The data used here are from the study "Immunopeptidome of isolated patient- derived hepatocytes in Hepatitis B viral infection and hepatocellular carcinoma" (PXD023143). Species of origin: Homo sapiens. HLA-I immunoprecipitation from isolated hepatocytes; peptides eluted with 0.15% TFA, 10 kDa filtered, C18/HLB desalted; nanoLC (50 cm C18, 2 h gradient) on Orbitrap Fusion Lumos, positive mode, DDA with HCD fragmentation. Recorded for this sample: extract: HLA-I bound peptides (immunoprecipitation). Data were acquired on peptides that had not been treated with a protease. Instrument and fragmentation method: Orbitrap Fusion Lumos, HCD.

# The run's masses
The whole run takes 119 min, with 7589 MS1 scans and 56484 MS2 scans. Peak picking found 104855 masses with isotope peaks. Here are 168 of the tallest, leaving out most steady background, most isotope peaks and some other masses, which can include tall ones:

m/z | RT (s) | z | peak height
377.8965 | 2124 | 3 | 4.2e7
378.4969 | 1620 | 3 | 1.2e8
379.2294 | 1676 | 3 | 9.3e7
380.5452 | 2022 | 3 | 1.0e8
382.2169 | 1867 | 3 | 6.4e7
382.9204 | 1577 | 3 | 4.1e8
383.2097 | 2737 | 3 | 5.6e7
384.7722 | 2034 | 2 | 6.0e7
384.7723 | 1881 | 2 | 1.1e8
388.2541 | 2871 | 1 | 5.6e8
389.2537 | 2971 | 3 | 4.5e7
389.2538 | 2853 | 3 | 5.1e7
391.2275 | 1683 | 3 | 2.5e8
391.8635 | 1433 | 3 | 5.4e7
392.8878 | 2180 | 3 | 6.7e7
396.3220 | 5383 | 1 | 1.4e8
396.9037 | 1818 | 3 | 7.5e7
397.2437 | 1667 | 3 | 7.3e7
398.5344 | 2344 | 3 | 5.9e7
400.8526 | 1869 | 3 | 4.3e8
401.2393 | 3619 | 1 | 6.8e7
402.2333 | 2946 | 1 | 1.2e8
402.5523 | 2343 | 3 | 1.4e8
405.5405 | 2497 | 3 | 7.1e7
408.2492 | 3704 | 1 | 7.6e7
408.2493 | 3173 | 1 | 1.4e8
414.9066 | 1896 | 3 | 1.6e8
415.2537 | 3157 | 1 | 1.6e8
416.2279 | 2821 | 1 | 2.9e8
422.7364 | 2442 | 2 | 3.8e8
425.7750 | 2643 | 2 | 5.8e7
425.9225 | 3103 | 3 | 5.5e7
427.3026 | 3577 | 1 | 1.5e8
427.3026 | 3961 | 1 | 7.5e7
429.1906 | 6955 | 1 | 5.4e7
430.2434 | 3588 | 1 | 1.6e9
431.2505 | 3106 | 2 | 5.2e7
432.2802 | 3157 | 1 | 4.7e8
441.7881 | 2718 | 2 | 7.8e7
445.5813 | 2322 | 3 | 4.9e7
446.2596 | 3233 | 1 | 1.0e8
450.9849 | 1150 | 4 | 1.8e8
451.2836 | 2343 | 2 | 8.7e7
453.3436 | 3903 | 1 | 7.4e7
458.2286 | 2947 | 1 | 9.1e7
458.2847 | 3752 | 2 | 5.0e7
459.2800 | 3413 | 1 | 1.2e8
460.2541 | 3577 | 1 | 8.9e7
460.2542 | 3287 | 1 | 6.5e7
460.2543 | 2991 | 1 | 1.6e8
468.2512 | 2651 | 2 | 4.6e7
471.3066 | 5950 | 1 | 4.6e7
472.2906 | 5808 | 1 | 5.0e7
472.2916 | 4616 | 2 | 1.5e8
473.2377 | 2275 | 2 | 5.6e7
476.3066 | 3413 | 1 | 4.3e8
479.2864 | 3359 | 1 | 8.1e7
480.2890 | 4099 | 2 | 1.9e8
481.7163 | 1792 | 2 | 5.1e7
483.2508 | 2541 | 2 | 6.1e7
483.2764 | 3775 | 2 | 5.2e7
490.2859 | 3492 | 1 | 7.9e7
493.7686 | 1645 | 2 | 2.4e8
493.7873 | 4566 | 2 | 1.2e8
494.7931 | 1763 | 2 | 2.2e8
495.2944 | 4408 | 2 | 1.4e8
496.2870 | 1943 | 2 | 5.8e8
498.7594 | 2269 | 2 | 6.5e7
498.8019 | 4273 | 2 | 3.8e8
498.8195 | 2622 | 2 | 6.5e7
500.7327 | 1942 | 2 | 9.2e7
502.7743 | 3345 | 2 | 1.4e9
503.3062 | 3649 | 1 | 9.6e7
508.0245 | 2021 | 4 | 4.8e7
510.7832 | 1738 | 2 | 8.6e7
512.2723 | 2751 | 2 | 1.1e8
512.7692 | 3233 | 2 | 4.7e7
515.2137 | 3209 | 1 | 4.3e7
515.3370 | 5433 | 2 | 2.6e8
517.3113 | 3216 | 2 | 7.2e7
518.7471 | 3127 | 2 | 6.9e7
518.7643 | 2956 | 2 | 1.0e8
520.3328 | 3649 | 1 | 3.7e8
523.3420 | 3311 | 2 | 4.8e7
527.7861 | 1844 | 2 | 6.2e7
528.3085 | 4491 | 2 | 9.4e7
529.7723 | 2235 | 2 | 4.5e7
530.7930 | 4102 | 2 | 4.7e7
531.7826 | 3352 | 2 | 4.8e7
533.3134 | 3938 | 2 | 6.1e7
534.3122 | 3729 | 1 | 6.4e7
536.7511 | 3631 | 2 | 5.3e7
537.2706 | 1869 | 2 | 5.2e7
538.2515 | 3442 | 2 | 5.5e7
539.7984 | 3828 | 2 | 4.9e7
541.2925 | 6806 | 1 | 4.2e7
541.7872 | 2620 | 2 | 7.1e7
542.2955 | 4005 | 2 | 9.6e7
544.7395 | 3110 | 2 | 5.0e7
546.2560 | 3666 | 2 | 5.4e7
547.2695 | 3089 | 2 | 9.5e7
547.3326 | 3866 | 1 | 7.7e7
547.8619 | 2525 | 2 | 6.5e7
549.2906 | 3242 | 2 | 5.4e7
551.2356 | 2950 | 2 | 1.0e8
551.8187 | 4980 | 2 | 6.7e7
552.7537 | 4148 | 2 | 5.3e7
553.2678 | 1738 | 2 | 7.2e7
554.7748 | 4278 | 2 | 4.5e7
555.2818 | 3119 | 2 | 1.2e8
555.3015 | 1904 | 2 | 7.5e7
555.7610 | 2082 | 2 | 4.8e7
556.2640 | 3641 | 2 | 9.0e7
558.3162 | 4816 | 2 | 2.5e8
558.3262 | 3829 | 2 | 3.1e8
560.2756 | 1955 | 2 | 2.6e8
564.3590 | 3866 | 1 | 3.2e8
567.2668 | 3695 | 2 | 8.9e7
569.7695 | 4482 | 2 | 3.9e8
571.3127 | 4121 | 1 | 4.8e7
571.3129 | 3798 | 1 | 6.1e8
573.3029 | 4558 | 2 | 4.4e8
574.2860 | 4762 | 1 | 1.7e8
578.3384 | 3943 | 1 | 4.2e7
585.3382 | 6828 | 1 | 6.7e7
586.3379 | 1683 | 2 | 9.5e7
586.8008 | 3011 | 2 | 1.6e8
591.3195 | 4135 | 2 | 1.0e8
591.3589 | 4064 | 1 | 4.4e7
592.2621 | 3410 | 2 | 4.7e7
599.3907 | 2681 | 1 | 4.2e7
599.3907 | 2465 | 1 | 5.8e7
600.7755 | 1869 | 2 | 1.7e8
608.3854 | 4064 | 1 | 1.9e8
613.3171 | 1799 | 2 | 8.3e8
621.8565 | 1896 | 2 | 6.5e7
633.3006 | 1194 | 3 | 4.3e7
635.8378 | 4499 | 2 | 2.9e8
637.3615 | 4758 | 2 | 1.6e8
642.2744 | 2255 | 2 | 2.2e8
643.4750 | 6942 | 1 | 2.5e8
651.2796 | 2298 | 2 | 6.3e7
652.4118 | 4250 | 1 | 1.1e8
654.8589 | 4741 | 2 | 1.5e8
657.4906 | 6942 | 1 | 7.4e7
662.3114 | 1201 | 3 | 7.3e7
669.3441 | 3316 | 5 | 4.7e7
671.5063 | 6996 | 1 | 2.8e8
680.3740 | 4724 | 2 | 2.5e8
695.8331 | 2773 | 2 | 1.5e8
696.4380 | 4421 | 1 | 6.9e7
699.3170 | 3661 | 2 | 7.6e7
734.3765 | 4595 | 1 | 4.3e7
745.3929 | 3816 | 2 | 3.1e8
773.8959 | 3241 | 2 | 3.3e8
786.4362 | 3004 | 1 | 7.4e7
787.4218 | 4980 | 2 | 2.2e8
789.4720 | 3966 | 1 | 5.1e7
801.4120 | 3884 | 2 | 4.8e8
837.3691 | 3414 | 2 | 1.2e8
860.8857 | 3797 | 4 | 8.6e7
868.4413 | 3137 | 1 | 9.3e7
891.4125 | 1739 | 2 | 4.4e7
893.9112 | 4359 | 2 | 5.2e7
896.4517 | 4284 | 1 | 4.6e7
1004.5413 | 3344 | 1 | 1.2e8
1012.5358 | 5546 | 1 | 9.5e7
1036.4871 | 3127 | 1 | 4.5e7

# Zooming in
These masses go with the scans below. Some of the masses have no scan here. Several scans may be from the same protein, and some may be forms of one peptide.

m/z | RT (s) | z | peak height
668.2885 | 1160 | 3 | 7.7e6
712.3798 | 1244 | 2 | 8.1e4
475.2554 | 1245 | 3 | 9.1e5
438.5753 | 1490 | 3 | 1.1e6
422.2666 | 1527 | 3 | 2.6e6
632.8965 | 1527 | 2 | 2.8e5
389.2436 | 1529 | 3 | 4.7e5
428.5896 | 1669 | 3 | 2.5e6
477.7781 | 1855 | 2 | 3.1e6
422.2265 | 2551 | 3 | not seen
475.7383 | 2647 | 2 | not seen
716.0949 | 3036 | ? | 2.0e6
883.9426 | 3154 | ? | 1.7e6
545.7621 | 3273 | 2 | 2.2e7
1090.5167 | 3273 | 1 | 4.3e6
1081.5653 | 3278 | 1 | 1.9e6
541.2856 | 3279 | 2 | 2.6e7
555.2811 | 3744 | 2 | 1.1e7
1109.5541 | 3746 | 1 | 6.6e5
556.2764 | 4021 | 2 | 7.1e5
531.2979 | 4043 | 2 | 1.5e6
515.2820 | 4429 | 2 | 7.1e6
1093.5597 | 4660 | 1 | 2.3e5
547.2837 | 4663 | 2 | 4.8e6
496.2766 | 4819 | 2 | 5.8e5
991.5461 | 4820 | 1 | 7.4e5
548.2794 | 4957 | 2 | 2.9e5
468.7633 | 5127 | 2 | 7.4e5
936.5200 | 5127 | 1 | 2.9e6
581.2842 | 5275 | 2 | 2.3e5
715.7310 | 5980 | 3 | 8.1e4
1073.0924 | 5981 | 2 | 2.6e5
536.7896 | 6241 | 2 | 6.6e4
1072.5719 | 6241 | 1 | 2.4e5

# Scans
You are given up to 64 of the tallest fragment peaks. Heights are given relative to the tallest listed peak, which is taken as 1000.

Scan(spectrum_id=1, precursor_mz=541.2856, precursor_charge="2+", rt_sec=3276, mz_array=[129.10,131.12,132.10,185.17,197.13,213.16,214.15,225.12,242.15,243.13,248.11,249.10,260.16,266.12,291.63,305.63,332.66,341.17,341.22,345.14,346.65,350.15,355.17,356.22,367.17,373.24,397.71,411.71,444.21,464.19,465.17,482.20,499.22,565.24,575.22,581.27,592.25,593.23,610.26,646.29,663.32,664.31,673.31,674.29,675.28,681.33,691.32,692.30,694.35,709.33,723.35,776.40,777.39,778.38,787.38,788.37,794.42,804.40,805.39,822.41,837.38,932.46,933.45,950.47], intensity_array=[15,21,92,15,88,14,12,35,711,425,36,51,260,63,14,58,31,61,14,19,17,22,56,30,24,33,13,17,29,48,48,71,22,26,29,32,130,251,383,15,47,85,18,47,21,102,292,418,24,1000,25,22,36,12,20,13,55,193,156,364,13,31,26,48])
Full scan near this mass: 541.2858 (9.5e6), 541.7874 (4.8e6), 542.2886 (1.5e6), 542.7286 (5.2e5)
Sequences that fit:
1) QHTDQVIQL, 99%
From: Cytochrome P450 4A11 (CYP4A11, Q02928) (or a close relative)
Peaks accounted for: 132.10 (y1); 185.17 (int(VI-CO)); 213.16 (int(VI)); 242.15 (y2-H2O); 243.13 (y2-NH3); 248.11 (b2-H2O); 249.10 (b2-NH3); 260.16 (y2); 266.12 (b2); 305.63 (b5^2+); 341.22 (int(QVI)); 345.14 (int(TDQ)); 346.65 (b6-NH3^2+); 350.15 (b3-NH3); 355.17 (b6^2+); 356.22 (y3-NH3); 367.17 (b3); 373.24 (y3); 411.71 (b7^2+); 444.21 (int(TDQV)); 464.19 (b4-H2O); 465.17 (b4-NH3); 482.20 (b4); 592.25 (b5-H2O); 593.23 (b5-NH3); 610.26 (b5); 681.33 (a6); 691.32 (b6-H2O); 692.30 (b6-NH3); 709.33 (b6); 794.42 (a7); 804.40 (b7-H2O); 822.41 (b7); 932.46 (b8-H2O); 950.47 (b8)

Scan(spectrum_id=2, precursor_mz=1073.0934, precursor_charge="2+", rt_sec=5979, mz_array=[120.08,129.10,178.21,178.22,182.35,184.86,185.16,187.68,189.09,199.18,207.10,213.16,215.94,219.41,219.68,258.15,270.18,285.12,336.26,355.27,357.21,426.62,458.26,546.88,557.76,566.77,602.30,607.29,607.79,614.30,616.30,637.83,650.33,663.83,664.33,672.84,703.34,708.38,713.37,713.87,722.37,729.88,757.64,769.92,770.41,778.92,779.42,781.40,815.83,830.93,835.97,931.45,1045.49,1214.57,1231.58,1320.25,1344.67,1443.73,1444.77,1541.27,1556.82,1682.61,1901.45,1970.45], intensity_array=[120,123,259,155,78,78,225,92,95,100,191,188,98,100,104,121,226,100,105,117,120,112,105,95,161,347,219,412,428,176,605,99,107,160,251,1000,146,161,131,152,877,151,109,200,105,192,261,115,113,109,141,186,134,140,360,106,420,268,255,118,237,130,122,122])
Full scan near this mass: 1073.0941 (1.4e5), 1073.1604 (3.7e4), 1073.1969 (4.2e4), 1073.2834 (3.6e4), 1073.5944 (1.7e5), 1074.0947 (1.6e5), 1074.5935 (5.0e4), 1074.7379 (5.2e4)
Sequences that fit:
1) ASSGASGGKIDNSVLVLIVGLST, 90%
From: Apoptosis-inducing factor 1, mitochondrial (AIFM1, O95831)
Peaks accounted for: 185.16 (int(VL-CO)); 189.09 (y2-H2O); 207.10 (y2); 213.16 (int(VL)); 258.15 (int(GLS)); 270.18 (int(IVG)); 285.12 (b4-H2O); 357.21 (int(KID)); 458.26 (y5-H2O); 557.76 (b13-H2O^2+); 566.77 (b13^2+); 607.29 (b14-H2O^2+); 607.79 (b14-NH3^2+); 616.30 (b14^2+); 663.83 (b15-H2O^2+); 664.33 (b15-NH3^2+); 672.84 (b15^2+); 703.34 (b9); 713.37 (b16-H2O^2+); 713.87 (b16-NH3^2+); 722.37 (b16^2+); 769.92 (b17-H2O^2+); 770.41 (b17-NH3^2+); 778.92 (b17^2+); 779.42 (b17^2+ iso1); 931.45 (b11); 1045.49 (b12); 1214.57 (b14-NH3); 1231.58 (b14); 1344.67 (b15); 1443.73 (b16); 1556.82 (b17)

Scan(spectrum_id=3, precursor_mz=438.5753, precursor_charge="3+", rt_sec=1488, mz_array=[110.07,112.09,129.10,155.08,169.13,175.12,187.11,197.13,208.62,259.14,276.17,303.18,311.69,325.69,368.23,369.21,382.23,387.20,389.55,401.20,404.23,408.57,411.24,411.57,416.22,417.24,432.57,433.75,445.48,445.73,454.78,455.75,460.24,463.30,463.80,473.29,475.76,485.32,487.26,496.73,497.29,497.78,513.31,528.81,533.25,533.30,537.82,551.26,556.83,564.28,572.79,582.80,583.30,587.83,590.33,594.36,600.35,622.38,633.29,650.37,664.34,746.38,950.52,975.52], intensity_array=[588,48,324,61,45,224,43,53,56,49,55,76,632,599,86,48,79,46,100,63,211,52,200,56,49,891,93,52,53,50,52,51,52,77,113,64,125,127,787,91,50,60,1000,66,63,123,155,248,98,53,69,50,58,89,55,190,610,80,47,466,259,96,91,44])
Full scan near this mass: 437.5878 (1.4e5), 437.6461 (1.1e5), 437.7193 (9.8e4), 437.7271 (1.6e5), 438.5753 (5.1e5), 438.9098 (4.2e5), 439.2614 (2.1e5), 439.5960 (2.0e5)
Sequences that fit:
1) RVLSGHLM[Oxidation]QTR, 99%
From: Zinc finger CCCH domain-containing protein 14 (ZC3H14, Q6PJT7)
Peaks accounted for: 110.07 (Imm-H); 112.09 (Imm-R-NH3); 175.12 (y1); 259.14 (y2-NH3); 276.17 (y2); 325.69 (b6^2+); 369.21 (y6-CH4SO^2+); 382.23 (b7^2+); 387.20 (y3-NH3); 401.20 (y6^2+); 404.23 (y3); 417.24 (prec-CH4SO^3+); 432.57 (prec-H2O^3+); 455.75 (b8^2+); 485.32 (a5); 487.26 (y4-CH4SO); 513.31 (b5); 533.25 (y4-H2O); 551.26 (y4); 600.35 (y5-CH4SO); 622.38 (a6); 650.37 (b6); 664.34 (y5)

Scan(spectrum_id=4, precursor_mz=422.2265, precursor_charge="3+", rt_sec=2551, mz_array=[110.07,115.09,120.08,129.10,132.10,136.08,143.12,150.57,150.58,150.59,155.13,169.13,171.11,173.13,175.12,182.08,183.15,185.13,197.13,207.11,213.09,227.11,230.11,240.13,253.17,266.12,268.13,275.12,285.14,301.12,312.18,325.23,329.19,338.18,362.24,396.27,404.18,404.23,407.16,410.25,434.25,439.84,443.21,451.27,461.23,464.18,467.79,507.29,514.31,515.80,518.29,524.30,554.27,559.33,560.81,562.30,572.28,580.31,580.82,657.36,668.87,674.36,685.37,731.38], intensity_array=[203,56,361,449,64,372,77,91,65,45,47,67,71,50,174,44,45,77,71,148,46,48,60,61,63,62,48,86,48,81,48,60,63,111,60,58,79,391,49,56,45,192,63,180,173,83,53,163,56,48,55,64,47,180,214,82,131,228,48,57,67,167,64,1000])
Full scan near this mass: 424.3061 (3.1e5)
Sequences that fit:
1) GSSRPSIEIYR, 99%
From: Zinc finger CCCH domain-containing protein 14 (ZC3H14, Q6PJT7)
Peaks accounted for: 136.08 (Imm-Y); 175.12 (y1); 338.18 (y2); 451.27 (y3); 554.27 (b6-H2O); 560.81 (y9^2+); 562.30 (y4-H2O); 572.28 (b6); 580.31 (y4); 657.36 (a7); 685.37 (b7)

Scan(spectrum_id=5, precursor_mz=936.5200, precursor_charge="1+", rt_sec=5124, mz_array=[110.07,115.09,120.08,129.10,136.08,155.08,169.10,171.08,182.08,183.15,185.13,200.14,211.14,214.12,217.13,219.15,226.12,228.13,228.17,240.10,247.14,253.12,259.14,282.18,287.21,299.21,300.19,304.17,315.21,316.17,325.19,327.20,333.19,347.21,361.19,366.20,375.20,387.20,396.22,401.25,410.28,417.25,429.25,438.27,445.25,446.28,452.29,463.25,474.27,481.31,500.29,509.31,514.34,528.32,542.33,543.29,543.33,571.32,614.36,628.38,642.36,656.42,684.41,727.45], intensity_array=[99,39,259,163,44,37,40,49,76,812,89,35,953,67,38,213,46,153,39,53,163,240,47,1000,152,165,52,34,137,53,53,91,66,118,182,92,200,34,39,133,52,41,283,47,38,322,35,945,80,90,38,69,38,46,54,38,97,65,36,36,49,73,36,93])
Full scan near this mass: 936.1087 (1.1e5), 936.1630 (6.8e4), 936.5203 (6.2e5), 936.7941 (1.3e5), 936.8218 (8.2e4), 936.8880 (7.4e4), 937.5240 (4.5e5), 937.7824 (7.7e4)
Sequences that fit:
1) FVGGLPLAY, 99%
From: Endosomal/lysosomal proton channel TMEM175 (TMEM175, Q9BSA9)
Peaks accounted for: 120.08 (Imm-F); 136.08 (Imm-Y); 182.08 (y1); 214.12 (int(VGG)); 219.15 (a2); 228.13 (int(GGL)); 247.14 (b2); 253.12 (y2); 282.18 (int(PLA)); 304.17 (b3); 325.19 (int(GGLP)); 327.20 (int(VGGL)); 333.19 (a4); 361.19 (b4); 366.20 (y3); 445.25 (y4-H2O); 446.28 (a5); 463.25 (y4); 474.27 (b5); 543.33 (a6); 571.32 (b6); 684.41 (b7)

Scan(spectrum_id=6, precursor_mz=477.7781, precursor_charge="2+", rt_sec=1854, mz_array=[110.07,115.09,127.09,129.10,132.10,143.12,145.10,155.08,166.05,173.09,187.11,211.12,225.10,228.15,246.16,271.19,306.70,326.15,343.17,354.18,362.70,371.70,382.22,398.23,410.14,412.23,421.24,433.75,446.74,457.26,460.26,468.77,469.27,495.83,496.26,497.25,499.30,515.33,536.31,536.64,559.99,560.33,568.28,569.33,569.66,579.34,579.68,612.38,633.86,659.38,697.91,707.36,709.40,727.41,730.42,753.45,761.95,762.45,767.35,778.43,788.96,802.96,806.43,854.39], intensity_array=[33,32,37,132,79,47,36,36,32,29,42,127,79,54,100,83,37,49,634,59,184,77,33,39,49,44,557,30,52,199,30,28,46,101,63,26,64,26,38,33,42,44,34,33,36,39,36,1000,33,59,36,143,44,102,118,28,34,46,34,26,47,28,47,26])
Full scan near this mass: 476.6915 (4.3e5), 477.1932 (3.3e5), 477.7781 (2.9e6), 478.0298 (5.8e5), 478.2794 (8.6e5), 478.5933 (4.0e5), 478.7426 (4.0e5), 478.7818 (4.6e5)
Sequences that fit:
1) ARDPGARVL, 99%
From: Apoptosis-inducing factor 1, mitochondrial (AIFM1, O95831)
Peaks accounted for: 127.09 (int(PG-CO)); 132.10 (y1); 155.08 (int(PG)); 211.12 (b2-NH3); 228.15 (b2); 306.70 (y6^2+); 326.15 (b3-NH3); 343.17 (b3); 354.18 (b7-NH3^2+); 362.70 (b7^2+); 382.22 (int(PGAR)); 412.23 (b8^2+); 433.75 (y8-NH3^2+); 468.77 (prec-H2O^2+); 469.27 (prec-NH3^2+); 497.25 (b5); 515.33 (y5); 568.28 (b6); 612.38 (y6); 707.36 (b7-NH3); 709.40 (y7-H2O); 727.41 (y7); 806.43 (b8-NH3)

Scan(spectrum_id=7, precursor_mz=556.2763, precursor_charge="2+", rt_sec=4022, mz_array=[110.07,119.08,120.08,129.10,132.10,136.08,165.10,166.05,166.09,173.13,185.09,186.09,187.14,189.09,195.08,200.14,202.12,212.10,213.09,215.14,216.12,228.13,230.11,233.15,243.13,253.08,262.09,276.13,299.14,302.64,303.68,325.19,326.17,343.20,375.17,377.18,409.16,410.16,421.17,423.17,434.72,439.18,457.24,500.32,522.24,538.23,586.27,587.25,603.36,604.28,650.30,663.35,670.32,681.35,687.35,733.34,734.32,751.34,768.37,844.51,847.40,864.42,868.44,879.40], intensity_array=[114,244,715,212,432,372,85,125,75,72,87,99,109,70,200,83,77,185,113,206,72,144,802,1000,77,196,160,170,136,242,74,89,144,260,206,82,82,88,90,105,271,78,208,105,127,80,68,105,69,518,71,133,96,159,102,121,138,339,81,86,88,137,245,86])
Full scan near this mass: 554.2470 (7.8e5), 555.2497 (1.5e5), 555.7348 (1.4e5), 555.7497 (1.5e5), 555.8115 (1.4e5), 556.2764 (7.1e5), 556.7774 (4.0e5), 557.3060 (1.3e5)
Sequences that fit:
1) TQLNM[Oxidation]FQTL, 99%
From: Dolichyl-diphosphooligosaccharide--protein glycosyltransferase subunit 2 (RPN2, P04844)
Peaks accounted for: 120.08 (Imm-F); 132.10 (y1); 200.14 (int(LN-CO)); 202.12 (a2); 212.10 (b2-H2O); 213.09 (b2-NH3); 215.14 (y2-H2O); 228.13 (int(LN)); 230.11 (b2); 233.15 (y2); 262.09 (int(NM[Oxidation])); 276.13 (int(FQ)); 325.19 (b3-H2O); 326.17 (b3-NH3); 343.20 (b3); 375.17 (int(LNM[Oxidation])); 377.18 (int(FQT)); 409.16 (int(NM[Oxidation]F)); 423.17 (int(M[Oxidation]FQ)); 457.24 (b4); 522.24 (int(LNM[Oxidation]F)); 586.27 (b5-H2O); 587.25 (b5-NH3); 604.28 (b5); 687.35 (b6-CH4SO); 733.34 (b6-H2O); 734.32 (b6-NH3); 751.34 (b6); 864.42 (y7-H2O); 879.40 (b7)

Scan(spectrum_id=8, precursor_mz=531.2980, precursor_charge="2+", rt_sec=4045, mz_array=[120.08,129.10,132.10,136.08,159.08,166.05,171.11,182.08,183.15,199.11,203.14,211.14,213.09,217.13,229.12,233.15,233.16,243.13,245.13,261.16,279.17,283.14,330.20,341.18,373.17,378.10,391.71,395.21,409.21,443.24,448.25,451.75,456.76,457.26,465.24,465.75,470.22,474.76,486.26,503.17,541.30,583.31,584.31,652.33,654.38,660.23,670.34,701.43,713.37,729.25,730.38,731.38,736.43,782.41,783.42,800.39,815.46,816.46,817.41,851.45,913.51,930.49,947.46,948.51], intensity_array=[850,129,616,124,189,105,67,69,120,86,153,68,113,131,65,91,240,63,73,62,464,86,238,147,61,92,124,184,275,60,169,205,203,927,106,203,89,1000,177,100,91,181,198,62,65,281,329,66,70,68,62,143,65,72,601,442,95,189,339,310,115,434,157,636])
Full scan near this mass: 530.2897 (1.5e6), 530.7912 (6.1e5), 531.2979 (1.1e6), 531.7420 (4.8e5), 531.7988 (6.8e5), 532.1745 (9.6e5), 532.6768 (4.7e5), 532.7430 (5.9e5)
Sequences that fit:
1) LPDKTVEFL, 95%
From: A-kinase anchor protein 8 (AKAP8, O43823)
Peaks accounted for: 120.08 (Imm-F); 132.10 (y1); 183.15 (a2); 211.14 (b2); 213.09 (int(PD)); 229.12 (int(VE)); 261.16 (y2-H2O); 279.17 (y2); 341.18 (int(PDK)); 465.75 (b8^2+); 474.76 (y8^2+); 541.30 (int(PDKTV)); 654.38 (b6); 670.34 (int(PDKTVE)); 736.43 (y6); 783.42 (b7); 851.45 (y7); 930.49 (b8); 948.51 (y8)

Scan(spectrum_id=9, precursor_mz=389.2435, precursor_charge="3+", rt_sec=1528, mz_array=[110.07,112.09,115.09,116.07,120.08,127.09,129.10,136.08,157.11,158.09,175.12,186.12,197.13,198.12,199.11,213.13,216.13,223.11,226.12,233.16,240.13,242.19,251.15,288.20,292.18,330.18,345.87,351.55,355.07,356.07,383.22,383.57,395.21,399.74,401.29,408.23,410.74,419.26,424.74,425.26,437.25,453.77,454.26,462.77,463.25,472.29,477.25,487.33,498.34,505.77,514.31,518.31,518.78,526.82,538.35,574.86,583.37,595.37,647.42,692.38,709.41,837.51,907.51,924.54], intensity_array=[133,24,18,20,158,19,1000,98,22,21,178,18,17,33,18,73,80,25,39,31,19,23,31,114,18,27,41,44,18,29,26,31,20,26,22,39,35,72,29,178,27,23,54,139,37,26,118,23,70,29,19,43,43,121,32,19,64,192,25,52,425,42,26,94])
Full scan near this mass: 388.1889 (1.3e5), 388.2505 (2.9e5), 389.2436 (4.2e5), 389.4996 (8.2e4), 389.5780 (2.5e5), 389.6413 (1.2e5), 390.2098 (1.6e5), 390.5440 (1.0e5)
Sequences that fit:
1) LKSKNGIHLR, 99%
From: Cytochrome P450 4A11 (CYP4A11, Q02928) (or a close relative)
Peaks accounted for: 110.07 (Imm-H); 112.09 (Imm-R-NH3); 157.11 (y1-H2O); 158.09 (y1-NH3); 175.12 (y1); 198.12 (int(KS-H2O)); 213.13 (y3^2+); 216.13 (int(KS)); 242.19 (b2); 251.15 (int(IH)); 288.20 (y2); 330.18 (int(SKN)); 351.55 (y9^3+); 383.57 (prec-NH3^3+); 408.23 (y3-NH3); 410.74 (y7-NH3^2+); 419.26 (y7^2+); 425.26 (y3); 453.77 (y8-H2O^2+); 454.26 (y8-NH3^2+); 462.77 (y8^2+); 518.31 (y9-NH3^2+); 526.82 (y9^2+); 538.35 (y4); 595.37 (y5); 692.38 (y6-NH3); 709.41 (y6); 837.51 (y7); 907.51 (y8-NH3); 924.54 (y8)

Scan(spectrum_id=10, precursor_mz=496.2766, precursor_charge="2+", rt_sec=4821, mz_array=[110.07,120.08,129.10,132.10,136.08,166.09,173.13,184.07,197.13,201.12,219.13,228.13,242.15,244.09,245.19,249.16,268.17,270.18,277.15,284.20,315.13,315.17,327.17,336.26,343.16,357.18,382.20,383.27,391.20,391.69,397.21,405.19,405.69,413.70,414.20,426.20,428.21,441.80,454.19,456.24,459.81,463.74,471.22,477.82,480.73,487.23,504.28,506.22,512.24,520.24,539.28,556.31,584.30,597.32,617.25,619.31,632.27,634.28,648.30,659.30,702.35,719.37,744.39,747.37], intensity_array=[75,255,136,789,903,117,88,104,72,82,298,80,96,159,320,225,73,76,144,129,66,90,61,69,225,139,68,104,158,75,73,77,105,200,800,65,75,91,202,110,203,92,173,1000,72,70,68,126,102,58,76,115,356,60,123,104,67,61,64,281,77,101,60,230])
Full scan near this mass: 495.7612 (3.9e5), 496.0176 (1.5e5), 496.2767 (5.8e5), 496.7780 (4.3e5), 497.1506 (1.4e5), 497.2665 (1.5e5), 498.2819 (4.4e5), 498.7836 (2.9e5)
Sequences that fit:
1) IQDNYLLI, 85%
Peaks accounted for: 132.10 (y1); 136.08 (Imm-Y); 242.15 (b2); 245.19 (y2); 357.18 (b3); 391.20 (int(NYL)); 454.19 (b4-NH3); 471.22 (b4); 504.28 (int(NYLL)); 506.22 (int(DNYL)); 617.25 (b5-NH3); 634.28 (b5); 719.37 (a6); 747.37 (b6)

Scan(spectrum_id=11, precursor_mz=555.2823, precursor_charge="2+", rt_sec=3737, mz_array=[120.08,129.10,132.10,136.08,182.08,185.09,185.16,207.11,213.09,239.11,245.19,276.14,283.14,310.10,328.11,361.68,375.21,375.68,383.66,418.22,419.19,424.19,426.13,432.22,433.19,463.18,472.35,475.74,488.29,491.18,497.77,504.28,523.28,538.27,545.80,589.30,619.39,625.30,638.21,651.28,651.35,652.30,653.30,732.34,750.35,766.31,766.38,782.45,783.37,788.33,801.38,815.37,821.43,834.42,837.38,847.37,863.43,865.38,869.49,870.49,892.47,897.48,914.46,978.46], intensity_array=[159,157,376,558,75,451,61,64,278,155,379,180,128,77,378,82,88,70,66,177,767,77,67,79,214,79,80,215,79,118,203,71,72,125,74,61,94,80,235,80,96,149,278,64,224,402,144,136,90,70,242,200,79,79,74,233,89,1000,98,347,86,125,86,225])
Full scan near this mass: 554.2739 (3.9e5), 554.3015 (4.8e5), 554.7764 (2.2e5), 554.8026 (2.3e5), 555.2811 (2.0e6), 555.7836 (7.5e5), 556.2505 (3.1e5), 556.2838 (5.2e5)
Sequences that fit:
1) DPDYM[Oxidation]KVIL, 99%
From: Cytochrome P450 4A11 (CYP4A11, Q02928) (or a close relative)
Peaks accounted for: 132.10 (y1); 136.08 (Imm-Y); 185.09 (a2); 213.09 (b2); 245.19 (y2); 276.14 (int(M[Oxidation]K)); 310.10 (b3-H2O); 328.11 (b3); 375.21 (int(M[Oxidation]KV)); 383.66 (b6^2+); 424.19 (b7-H2O^2+); 426.13 (int(DYM[Oxidation])); 433.19 (b7^2+); 463.18 (a4); 472.35 (y4); 488.29 (int(M[Oxidation]KVI)); 491.18 (b4); 497.77 (y8^2+); 538.27 (int(YM[Oxidation]KV)); 619.39 (y5); 638.21 (b5); 651.28 (int(PDYM[Oxidation]K)); 750.35 (int(PDYM[Oxidation]KV)); 766.31 (b6); 782.45 (y6); 801.38 (b7-CH4SO); 837.38 (a7); 847.37 (b7-H2O); 865.38 (b7); 897.48 (y7); 914.46 (b8-CH4SO); 978.46 (b8)

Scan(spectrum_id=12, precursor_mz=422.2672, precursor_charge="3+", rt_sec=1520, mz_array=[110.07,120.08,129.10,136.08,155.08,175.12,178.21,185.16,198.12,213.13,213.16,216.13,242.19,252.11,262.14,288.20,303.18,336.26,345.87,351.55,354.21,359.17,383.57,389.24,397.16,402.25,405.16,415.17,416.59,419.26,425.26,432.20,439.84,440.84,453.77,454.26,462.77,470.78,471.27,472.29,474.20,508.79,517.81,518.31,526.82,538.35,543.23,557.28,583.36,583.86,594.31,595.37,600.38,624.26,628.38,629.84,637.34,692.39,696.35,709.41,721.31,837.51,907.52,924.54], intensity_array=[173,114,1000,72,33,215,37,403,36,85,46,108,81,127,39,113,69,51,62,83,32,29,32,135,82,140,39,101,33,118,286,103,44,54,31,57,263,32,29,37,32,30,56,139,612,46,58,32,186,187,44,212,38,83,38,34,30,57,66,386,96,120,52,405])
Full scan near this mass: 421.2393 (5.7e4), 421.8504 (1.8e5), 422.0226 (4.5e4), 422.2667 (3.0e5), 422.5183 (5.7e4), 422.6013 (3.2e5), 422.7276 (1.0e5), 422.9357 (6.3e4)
Compared with scan 9, this peptide measures about 99.07 Da heavier. Recurring here: that scan's y5, y6, y7, y7^2+, y8, y8^2+, y9^2+ and y9^3+.
Sequences that fit:
1) VLKSKNGIHLR, 99%
From: Cytochrome P450 4A11 (CYP4A11, Q02928) (or a close relative)
Peaks accounted for: 110.07 (Imm-H); 175.12 (y1); 185.16 (a2); 198.12 (int(KS-H2O)); 213.13 (y3^2+); 213.16 (b2); 216.13 (int(KS)); 242.19 (int(LK)); 288.20 (y2); 351.55 (y9^3+); 389.24 (y10^3+); 416.59 (prec-NH3^3+); 419.26 (y7^2+); 425.26 (y3); 453.77 (y8-H2O^2+); 454.26 (y8-NH3^2+); 462.77 (y8^2+); 517.81 (y9-H2O^2+); 518.31 (y9-NH3^2+); 526.82 (y9^2+); 538.35 (y4); 583.36 (y10^2+); 583.86 (y10^2+ iso1); 595.37 (y5); 692.39 (y6-NH3); 709.41 (y6); 837.51 (y7); 907.52 (y8-NH3); 924.54 (y8)

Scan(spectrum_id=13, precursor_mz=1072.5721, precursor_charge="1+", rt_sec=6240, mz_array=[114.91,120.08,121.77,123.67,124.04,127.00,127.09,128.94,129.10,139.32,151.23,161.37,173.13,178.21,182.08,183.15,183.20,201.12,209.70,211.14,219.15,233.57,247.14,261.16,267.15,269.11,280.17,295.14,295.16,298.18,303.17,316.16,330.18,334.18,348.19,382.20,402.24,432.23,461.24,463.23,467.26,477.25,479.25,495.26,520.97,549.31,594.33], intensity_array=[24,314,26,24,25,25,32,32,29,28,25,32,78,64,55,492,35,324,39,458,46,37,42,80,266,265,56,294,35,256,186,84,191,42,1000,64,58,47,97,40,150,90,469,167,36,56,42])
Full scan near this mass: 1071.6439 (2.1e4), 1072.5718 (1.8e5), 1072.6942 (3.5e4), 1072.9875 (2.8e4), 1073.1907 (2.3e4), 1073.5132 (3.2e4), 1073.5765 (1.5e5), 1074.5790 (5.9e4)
Sequences that fit:
1) SLFFVPLSY, 99%
From: Endosomal/lysosomal proton channel TMEM175 (TMEM175, Q9BSA9)
Peaks accounted for: 120.08 (Imm-F); 173.13 (a2); 182.08 (y1); 183.15 (int(PL-CO)); 201.12 (b2); 211.14 (int(PL)); 219.15 (int(FV-CO)); 247.14 (int(FV)); 261.16 (int(LF)); 267.15 (int(FF-CO)); 269.11 (y2); 280.17 (int(PLS-H2O)); 295.14 (int(FF)); 298.18 (int(PLS)); 348.19 (b3); 382.20 (y3); 461.24 (y4-H2O); 467.26 (a4); 477.25 (b4-H2O); 479.25 (y4); 495.26 (b4); 594.33 (b5)

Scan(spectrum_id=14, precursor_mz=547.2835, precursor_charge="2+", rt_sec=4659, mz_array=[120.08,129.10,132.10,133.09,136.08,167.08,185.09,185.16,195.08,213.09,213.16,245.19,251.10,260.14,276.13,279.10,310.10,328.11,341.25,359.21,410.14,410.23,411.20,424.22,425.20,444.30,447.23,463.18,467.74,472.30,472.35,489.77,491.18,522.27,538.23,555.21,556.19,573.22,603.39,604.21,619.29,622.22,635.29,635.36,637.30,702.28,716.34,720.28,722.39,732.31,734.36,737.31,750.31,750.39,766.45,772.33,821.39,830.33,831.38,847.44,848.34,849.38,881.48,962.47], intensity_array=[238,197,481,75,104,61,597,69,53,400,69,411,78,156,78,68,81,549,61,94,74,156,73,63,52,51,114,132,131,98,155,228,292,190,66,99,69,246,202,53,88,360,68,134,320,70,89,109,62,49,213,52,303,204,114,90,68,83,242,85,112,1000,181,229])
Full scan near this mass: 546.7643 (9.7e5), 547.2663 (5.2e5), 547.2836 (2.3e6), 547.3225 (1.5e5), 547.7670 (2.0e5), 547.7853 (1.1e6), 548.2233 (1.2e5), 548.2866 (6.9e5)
Against scan 11, the neutral mass is about 16.00 Da lighter. Recurring here: that scan's b2, b3, b4, y1, y2 and y4. Shifted by that mass, divided by the ion's charge: scan 11's b5 to 622.22, b6 to 750.31, b7 to 849.38, b7^2+ to 425.20, b8 to 962.47.
Sequences that fit:
1) DPDYMKVIL, 99%
From: Cytochrome P450 4A11 (CYP4A11, Q02928) (or a close relative)
Peaks accounted for: 132.10 (y1); 136.08 (Imm-Y); 185.09 (a2); 185.16 (int(VI-CO)); 195.08 (b2-H2O); 213.09 (b2); 213.16 (int(VI)); 245.19 (y2); 251.10 (int(DY-CO)); 260.14 (int(MK)); 279.10 (int(DY)); 310.10 (b3-H2O); 328.11 (b3); 341.25 (int(KVI)); 359.21 (int(MKV)); 410.14 (int(DYM)); 425.20 (b7^2+); 463.18 (a4); 472.30 (int(MKVI)); 472.35 (y4); 489.77 (y8^2+); 491.18 (b4); 522.27 (int(YMKV)); 538.23 (int(DYMK)); 603.39 (y5); 604.21 (b5-H2O); 622.22 (b5); 635.29 (int(PDYMK)); 732.31 (b6-H2O); 734.36 (int(PDYMKV)); 750.31 (b6); 766.45 (y6); 821.39 (a7); 831.38 (b7-H2O); 849.38 (b7); 881.48 (y7); 962.47 (b8)

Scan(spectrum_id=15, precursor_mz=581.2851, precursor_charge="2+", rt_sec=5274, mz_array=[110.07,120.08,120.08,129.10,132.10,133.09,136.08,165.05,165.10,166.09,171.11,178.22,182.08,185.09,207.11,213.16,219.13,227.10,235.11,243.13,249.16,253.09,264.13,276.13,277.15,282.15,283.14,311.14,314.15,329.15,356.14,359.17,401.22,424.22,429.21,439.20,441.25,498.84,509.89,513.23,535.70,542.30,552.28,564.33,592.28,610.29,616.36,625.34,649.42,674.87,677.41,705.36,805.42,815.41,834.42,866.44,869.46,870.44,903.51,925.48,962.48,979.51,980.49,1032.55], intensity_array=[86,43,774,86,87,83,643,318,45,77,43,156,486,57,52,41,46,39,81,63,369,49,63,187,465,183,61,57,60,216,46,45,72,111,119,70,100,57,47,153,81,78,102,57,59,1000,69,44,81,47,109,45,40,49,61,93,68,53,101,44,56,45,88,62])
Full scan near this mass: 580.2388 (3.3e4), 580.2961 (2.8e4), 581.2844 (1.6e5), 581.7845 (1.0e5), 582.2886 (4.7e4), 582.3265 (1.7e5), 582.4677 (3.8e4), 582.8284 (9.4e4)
Sequences that fit:
1) IYFQPPSFY, 99%
From: Apoptosis-inducing factor 1, mitochondrial (AIFM1, O95831)
Peaks accounted for: 120.08 (Imm-F); 136.08 (Imm-Y); 182.08 (y1); 185.09 (int(PS)); 207.11 (int(SF-CO)); 235.11 (int(SF)); 249.16 (a2); 264.13 (int(PPS-H2O)); 276.13 (int(FQ)); 277.15 (b2); 282.15 (int(PPS)); 311.14 (y2-H2O); 329.15 (y2); 424.22 (b3); 429.21 (int(PPSF)); 439.20 (int(YFQ)); 513.23 (y4); 552.28 (b4); 592.28 (y5-H2O); 610.29 (y5); 815.41 (b7-H2O); 962.48 (b8-H2O); 980.49 (b8)

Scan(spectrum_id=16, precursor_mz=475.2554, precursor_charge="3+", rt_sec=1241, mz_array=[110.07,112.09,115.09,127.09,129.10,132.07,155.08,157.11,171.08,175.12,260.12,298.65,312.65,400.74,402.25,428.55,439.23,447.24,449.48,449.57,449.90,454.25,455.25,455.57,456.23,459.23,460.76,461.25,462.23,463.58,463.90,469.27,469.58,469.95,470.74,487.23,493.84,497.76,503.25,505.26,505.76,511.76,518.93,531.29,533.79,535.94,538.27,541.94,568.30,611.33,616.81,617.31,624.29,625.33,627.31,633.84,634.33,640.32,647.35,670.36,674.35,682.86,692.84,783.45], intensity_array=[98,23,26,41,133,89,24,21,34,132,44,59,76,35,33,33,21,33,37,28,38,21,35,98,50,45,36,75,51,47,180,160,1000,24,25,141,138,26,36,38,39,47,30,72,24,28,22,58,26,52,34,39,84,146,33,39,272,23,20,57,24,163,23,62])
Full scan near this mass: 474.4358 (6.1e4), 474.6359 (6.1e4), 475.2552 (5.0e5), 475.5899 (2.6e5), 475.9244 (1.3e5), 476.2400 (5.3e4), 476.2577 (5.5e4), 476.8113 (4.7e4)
Sequences that fit:
1) RSNEHIRELNR, 99%
From: Annexin A11 (ANXA11, P50995)
Peaks accounted for: 110.07 (Imm-H); 112.09 (Imm-R-NH3); 157.11 (y1-H2O); 175.12 (y1); 312.65 (b5^2+); 400.74 (y6^2+); 402.25 (y3); 447.24 (b7^2+); 459.23 (a4); 460.76 (y7-NH3^2+); 469.27 (y7^2+); 469.58 (prec-NH3^3+); 487.23 (b4); 503.25 (b8-NH3^2+); 511.76 (b8^2+); 531.29 (y4); 533.79 (y8^2+); 568.30 (b9^2+); 616.81 (b10-NH3^2+); 617.31 (b10-NH3^2+ iso1); 624.29 (b5); 625.33 (b10^2+); 634.33 (y10^2+); 670.36 (y5-NH3); 783.45 (y6-NH3)

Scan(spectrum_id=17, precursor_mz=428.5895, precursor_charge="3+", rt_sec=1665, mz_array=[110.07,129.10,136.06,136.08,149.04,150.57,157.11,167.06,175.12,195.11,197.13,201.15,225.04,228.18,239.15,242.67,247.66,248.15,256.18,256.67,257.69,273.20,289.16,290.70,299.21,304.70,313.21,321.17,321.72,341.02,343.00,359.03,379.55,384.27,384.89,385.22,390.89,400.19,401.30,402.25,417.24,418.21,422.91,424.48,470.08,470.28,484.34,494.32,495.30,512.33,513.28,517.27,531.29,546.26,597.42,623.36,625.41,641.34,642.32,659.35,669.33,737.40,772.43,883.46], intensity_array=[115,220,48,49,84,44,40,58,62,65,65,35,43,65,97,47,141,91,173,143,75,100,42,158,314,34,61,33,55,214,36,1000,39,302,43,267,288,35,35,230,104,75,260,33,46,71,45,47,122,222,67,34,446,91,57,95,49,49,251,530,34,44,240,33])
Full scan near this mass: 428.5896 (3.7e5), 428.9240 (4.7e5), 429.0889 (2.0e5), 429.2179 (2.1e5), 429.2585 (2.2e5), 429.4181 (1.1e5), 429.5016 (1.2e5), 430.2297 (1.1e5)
Sequences that fit:
1) RVKQLQENRL, 99%
From: Probable ATP-dependent RNA helicase DHX37 (DHX37, Q8IY37)
Peaks accounted for: 228.18 (a2); 239.15 (b2-NH3); 247.66 (b4-H2O^2+); 248.15 (b4-NH3^2+); 256.18 (b2); 256.67 (b4^2+); 304.70 (b5-NH3^2+); 313.21 (b5^2+); 321.17 (y5-H2O^2+); 384.27 (b3); 385.22 (y3-NH3); 400.19 (int(ENR)); 402.25 (y3); 422.91 (prec-NH3^3+); 484.34 (a4); 494.32 (b4-H2O); 495.30 (b4-NH3); 512.33 (b4); 513.28 (y4-H2O); 531.29 (y4); 597.42 (a5); 625.41 (b5); 641.34 (y5-H2O); 642.32 (y5-NH3); 659.35 (y5); 772.43 (y6); 883.46 (y7-NH3)

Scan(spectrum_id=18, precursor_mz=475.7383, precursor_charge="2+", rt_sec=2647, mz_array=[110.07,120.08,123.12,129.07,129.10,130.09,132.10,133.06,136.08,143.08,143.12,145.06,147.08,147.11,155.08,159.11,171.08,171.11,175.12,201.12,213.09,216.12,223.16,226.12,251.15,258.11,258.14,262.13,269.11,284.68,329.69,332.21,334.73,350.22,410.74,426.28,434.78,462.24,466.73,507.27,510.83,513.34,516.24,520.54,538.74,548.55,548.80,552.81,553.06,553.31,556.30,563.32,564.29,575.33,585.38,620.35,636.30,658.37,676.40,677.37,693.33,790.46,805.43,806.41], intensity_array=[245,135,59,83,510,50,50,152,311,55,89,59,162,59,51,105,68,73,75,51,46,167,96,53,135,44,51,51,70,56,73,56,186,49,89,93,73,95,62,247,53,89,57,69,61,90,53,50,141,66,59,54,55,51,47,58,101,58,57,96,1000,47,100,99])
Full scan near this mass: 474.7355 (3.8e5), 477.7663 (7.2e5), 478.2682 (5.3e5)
Sequences that fit:
1) SGLGEFNAR, 95%
From: Rab11 family-interacting protein 4 (RAB11FIP4, Q86YS3)
Peaks accounted for: 120.08 (Imm-F); 145.06 (b2); 175.12 (y1); 258.14 (b3); 466.73 (prec-H2O^2+); 507.27 (y4); 636.30 (y5); 693.33 (y6); 806.41 (y7)

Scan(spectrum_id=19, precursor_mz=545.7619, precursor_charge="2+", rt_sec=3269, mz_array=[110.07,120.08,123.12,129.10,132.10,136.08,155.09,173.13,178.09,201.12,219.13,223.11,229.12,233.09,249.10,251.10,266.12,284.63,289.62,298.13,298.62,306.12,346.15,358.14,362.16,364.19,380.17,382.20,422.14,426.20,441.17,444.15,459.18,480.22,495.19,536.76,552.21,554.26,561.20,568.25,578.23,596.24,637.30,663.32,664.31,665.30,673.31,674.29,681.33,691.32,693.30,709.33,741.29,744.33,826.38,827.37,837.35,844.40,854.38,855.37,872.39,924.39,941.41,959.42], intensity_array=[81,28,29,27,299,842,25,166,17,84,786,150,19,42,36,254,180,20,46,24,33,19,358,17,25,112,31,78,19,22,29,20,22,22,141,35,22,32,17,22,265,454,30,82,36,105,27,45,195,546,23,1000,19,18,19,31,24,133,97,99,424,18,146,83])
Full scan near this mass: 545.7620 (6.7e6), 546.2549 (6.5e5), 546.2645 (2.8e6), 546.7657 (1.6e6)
Sequences that fit:
1) HQNDTIYSL, 99%
From: Cytochrome P450 4A11 (CYP4A11, Q02928)
Peaks accounted for: 110.07 (Imm-H); 132.10 (y1); 136.08 (Imm-Y); 201.12 (y2-H2O); 219.13 (y2); 223.11 (int(YS-CO)); 233.09 (int(YS-H2O)); 249.10 (b2-NH3); 251.10 (int(YS)); 266.12 (b2); 289.62 (b5-H2O^2+); 298.62 (b5^2+); 358.14 (int(QND)); 362.16 (b3-H2O); 364.19 (y3-H2O); 380.17 (b3); 382.20 (y3); 459.18 (int(QNDT)); 480.22 (b8^2+); 495.19 (b4); 536.76 (prec-H2O^2+); 568.25 (a5); 578.23 (b5-H2O); 596.24 (b5); 681.33 (a6); 691.32 (b6-H2O); 709.33 (b6); 844.40 (a7); 854.38 (b7-H2O); 855.37 (b7-NH3); 872.39 (b7); 941.41 (b8-H2O); 959.42 (b8)

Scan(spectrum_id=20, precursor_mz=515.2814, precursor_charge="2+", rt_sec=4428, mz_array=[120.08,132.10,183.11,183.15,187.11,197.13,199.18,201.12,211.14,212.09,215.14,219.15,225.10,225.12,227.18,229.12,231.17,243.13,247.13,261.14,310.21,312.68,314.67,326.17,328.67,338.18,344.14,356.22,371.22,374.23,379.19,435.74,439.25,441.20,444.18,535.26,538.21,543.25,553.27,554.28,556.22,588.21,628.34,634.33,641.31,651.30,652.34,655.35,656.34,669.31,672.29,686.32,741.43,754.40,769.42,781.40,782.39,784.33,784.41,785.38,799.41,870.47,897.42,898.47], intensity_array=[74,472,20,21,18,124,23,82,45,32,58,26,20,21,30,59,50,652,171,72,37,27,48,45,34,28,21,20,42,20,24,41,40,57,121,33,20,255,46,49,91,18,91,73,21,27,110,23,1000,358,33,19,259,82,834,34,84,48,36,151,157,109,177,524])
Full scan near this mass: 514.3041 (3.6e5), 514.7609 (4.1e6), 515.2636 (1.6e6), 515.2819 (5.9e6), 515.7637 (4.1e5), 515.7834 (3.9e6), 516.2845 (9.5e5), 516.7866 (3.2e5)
Sequences that fit:
1) GRDDVLLEL, 98%
From: Myeloid differentiation primary response protein MyD88 (MYD88, Q99836)
Peaks accounted for: 132.10 (y1); 199.18 (int(LL-CO)); 227.18 (int(LL)); 243.13 (y2-H2O); 261.14 (y2); 328.67 (b6^2+); 356.22 (y3-H2O); 374.23 (y3); 444.18 (b4); 543.25 (b5); 628.34 (a6); 656.34 (b6); 741.43 (a7); 769.42 (b7); 870.47 (a8); 898.47 (b8)

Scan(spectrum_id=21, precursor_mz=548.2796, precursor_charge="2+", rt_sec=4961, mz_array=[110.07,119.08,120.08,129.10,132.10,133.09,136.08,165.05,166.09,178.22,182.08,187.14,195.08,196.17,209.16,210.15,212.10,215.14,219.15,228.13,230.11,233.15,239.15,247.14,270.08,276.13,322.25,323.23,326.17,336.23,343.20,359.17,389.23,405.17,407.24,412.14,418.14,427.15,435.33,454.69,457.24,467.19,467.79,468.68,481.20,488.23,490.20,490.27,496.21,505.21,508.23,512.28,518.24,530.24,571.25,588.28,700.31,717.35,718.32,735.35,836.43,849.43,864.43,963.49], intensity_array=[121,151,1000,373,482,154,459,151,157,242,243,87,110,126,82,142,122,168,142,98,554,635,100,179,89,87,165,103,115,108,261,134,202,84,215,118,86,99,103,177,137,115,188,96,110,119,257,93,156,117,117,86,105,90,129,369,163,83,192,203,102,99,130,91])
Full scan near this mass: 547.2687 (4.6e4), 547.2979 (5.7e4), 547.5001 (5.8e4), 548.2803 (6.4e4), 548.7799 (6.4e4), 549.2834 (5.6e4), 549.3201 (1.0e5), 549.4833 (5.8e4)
Against scan 7, this peptide measures about 15.99 Da lighter. The peaks in common include scan 7's b2, b3, b4, y1 and y2. Moved by the same mass: scan 7's b5 to 588.28, b6 to 735.35.
Sequences that fit:
1) TQLNMFQTL, 99%
From: Dolichyl-diphosphooligosaccharide--protein glycosyltransferase subunit 2 (RPN2, P04844)
Peaks accounted for: 120.08 (Imm-F); 132.10 (y1); 212.10 (b2-H2O); 215.14 (y2-H2O); 228.13 (int(LN)); 230.11 (b2); 233.15 (y2); 276.13 (int(FQ)); 326.17 (b3-NH3); 343.20 (b3); 359.17 (int(LNM)); 457.24 (b4); 490.27 (y4-H2O); 508.23 (int(MFQT)); 571.25 (b5-NH3); 588.28 (b5); 717.35 (b6-H2O); 718.32 (b6-NH3); 735.35 (b6)

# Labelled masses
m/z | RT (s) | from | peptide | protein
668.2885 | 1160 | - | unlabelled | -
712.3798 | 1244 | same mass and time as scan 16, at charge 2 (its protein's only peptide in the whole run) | RSNEHIRELNR | ANXA11 (rests on one peptide)
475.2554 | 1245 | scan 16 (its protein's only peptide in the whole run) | RSNEHIRELNR | ANXA11 (rests on one peptide)
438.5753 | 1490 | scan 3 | RVLSGHLM[Oxidation]QTR | ZC3H14
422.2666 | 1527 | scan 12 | VLKSKNGIHLR | CYP4A11 (or a close relative)
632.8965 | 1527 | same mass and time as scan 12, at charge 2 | VLKSKNGIHLR | CYP4A11 (or a close relative)
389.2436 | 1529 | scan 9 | LKSKNGIHLR | CYP4A11 (or a close relative)
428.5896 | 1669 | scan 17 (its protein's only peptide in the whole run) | RVKQLQENRL | DHX37 (rests on one peptide)
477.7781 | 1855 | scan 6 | ARDPGARVL | AIFM1
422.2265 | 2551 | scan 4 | GSSRPSIEIYR | ZC3H14
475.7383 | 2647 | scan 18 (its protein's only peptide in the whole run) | SGLGEFNAR | RAB11FIP4 (rests on one peptide)
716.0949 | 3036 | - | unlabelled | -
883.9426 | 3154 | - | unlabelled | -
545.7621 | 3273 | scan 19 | HQNDTIYSL | CYP4A11
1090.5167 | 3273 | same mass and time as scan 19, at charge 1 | HQNDTIYSL | CYP4A11
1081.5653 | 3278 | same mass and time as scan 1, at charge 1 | QHTDQVIQL | CYP4A11 (or a close relative)
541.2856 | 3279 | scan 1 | QHTDQVIQL | CYP4A11 (or a close relative)
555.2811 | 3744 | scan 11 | DPDYM[Oxidation]KVIL | CYP4A11 (or a close relative)
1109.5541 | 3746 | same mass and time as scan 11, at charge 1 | DPDYM[Oxidation]KVIL | CYP4A11 (or a close relative)
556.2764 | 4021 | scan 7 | TQLNM[Oxidation]FQTL | RPN2
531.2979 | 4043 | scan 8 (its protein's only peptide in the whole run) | LPDKTVEFL | AKAP8 (rests on one peptide)
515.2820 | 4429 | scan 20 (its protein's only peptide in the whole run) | GRDDVLLEL | MYD88 (rests on one peptide)
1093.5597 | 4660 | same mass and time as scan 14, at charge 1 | DPDYMKVIL | CYP4A11 (or a close relative)
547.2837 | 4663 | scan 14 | DPDYMKVIL | CYP4A11 (or a close relative)
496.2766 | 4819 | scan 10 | IQDNYLLI | -
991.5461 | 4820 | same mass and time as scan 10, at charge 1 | IQDNYLLI | -
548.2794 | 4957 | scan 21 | TQLNMFQTL | RPN2
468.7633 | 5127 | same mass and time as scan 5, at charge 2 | FVGGLPLAY | TMEM175
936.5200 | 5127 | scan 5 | FVGGLPLAY | TMEM175
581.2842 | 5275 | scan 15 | IYFQPPSFY | AIFM1
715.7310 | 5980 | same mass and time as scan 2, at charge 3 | ASSGASGGKIDNSVLVLIVGLST | AIFM1
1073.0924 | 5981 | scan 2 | ASSGASGGKIDNSVLVLIVGLST | AIFM1
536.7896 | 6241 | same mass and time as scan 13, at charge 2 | SLFFVPLSY | TMEM175
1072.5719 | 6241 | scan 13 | SLFFVPLSY | TMEM175

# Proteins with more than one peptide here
- Scans 1, 9, 11, 12, 14 and 19: 5 peptides of Cytochrome P450 4A11 (CYP4A11, Q02928). These scans cover residues 101-109, 237-245, 261-269 and 495-505 of its 519 residues. 4 of the peptides could also come from a close relative.
- Scans 2, 6 and 15: 3 peptides of Apoptosis-inducing factor 1, mitochondrial (AIFM1, O95831). These scans cover residues 55-77, 152-160 and 203-211 of its 613 residues.
- Scans 3 and 4: 2 peptides of Zinc finger CCCH domain-containing protein 14 (ZC3H14, Q6PJT7). These scans cover residues 206-216 and 495-505 of its 736 residues.
- Scans 5 and 13: 2 peptides of Endosomal/lysosomal proton channel TMEM175 (TMEM175, Q9BSA9). These scans cover residues 203-211 and 351-359 of its 504 residues.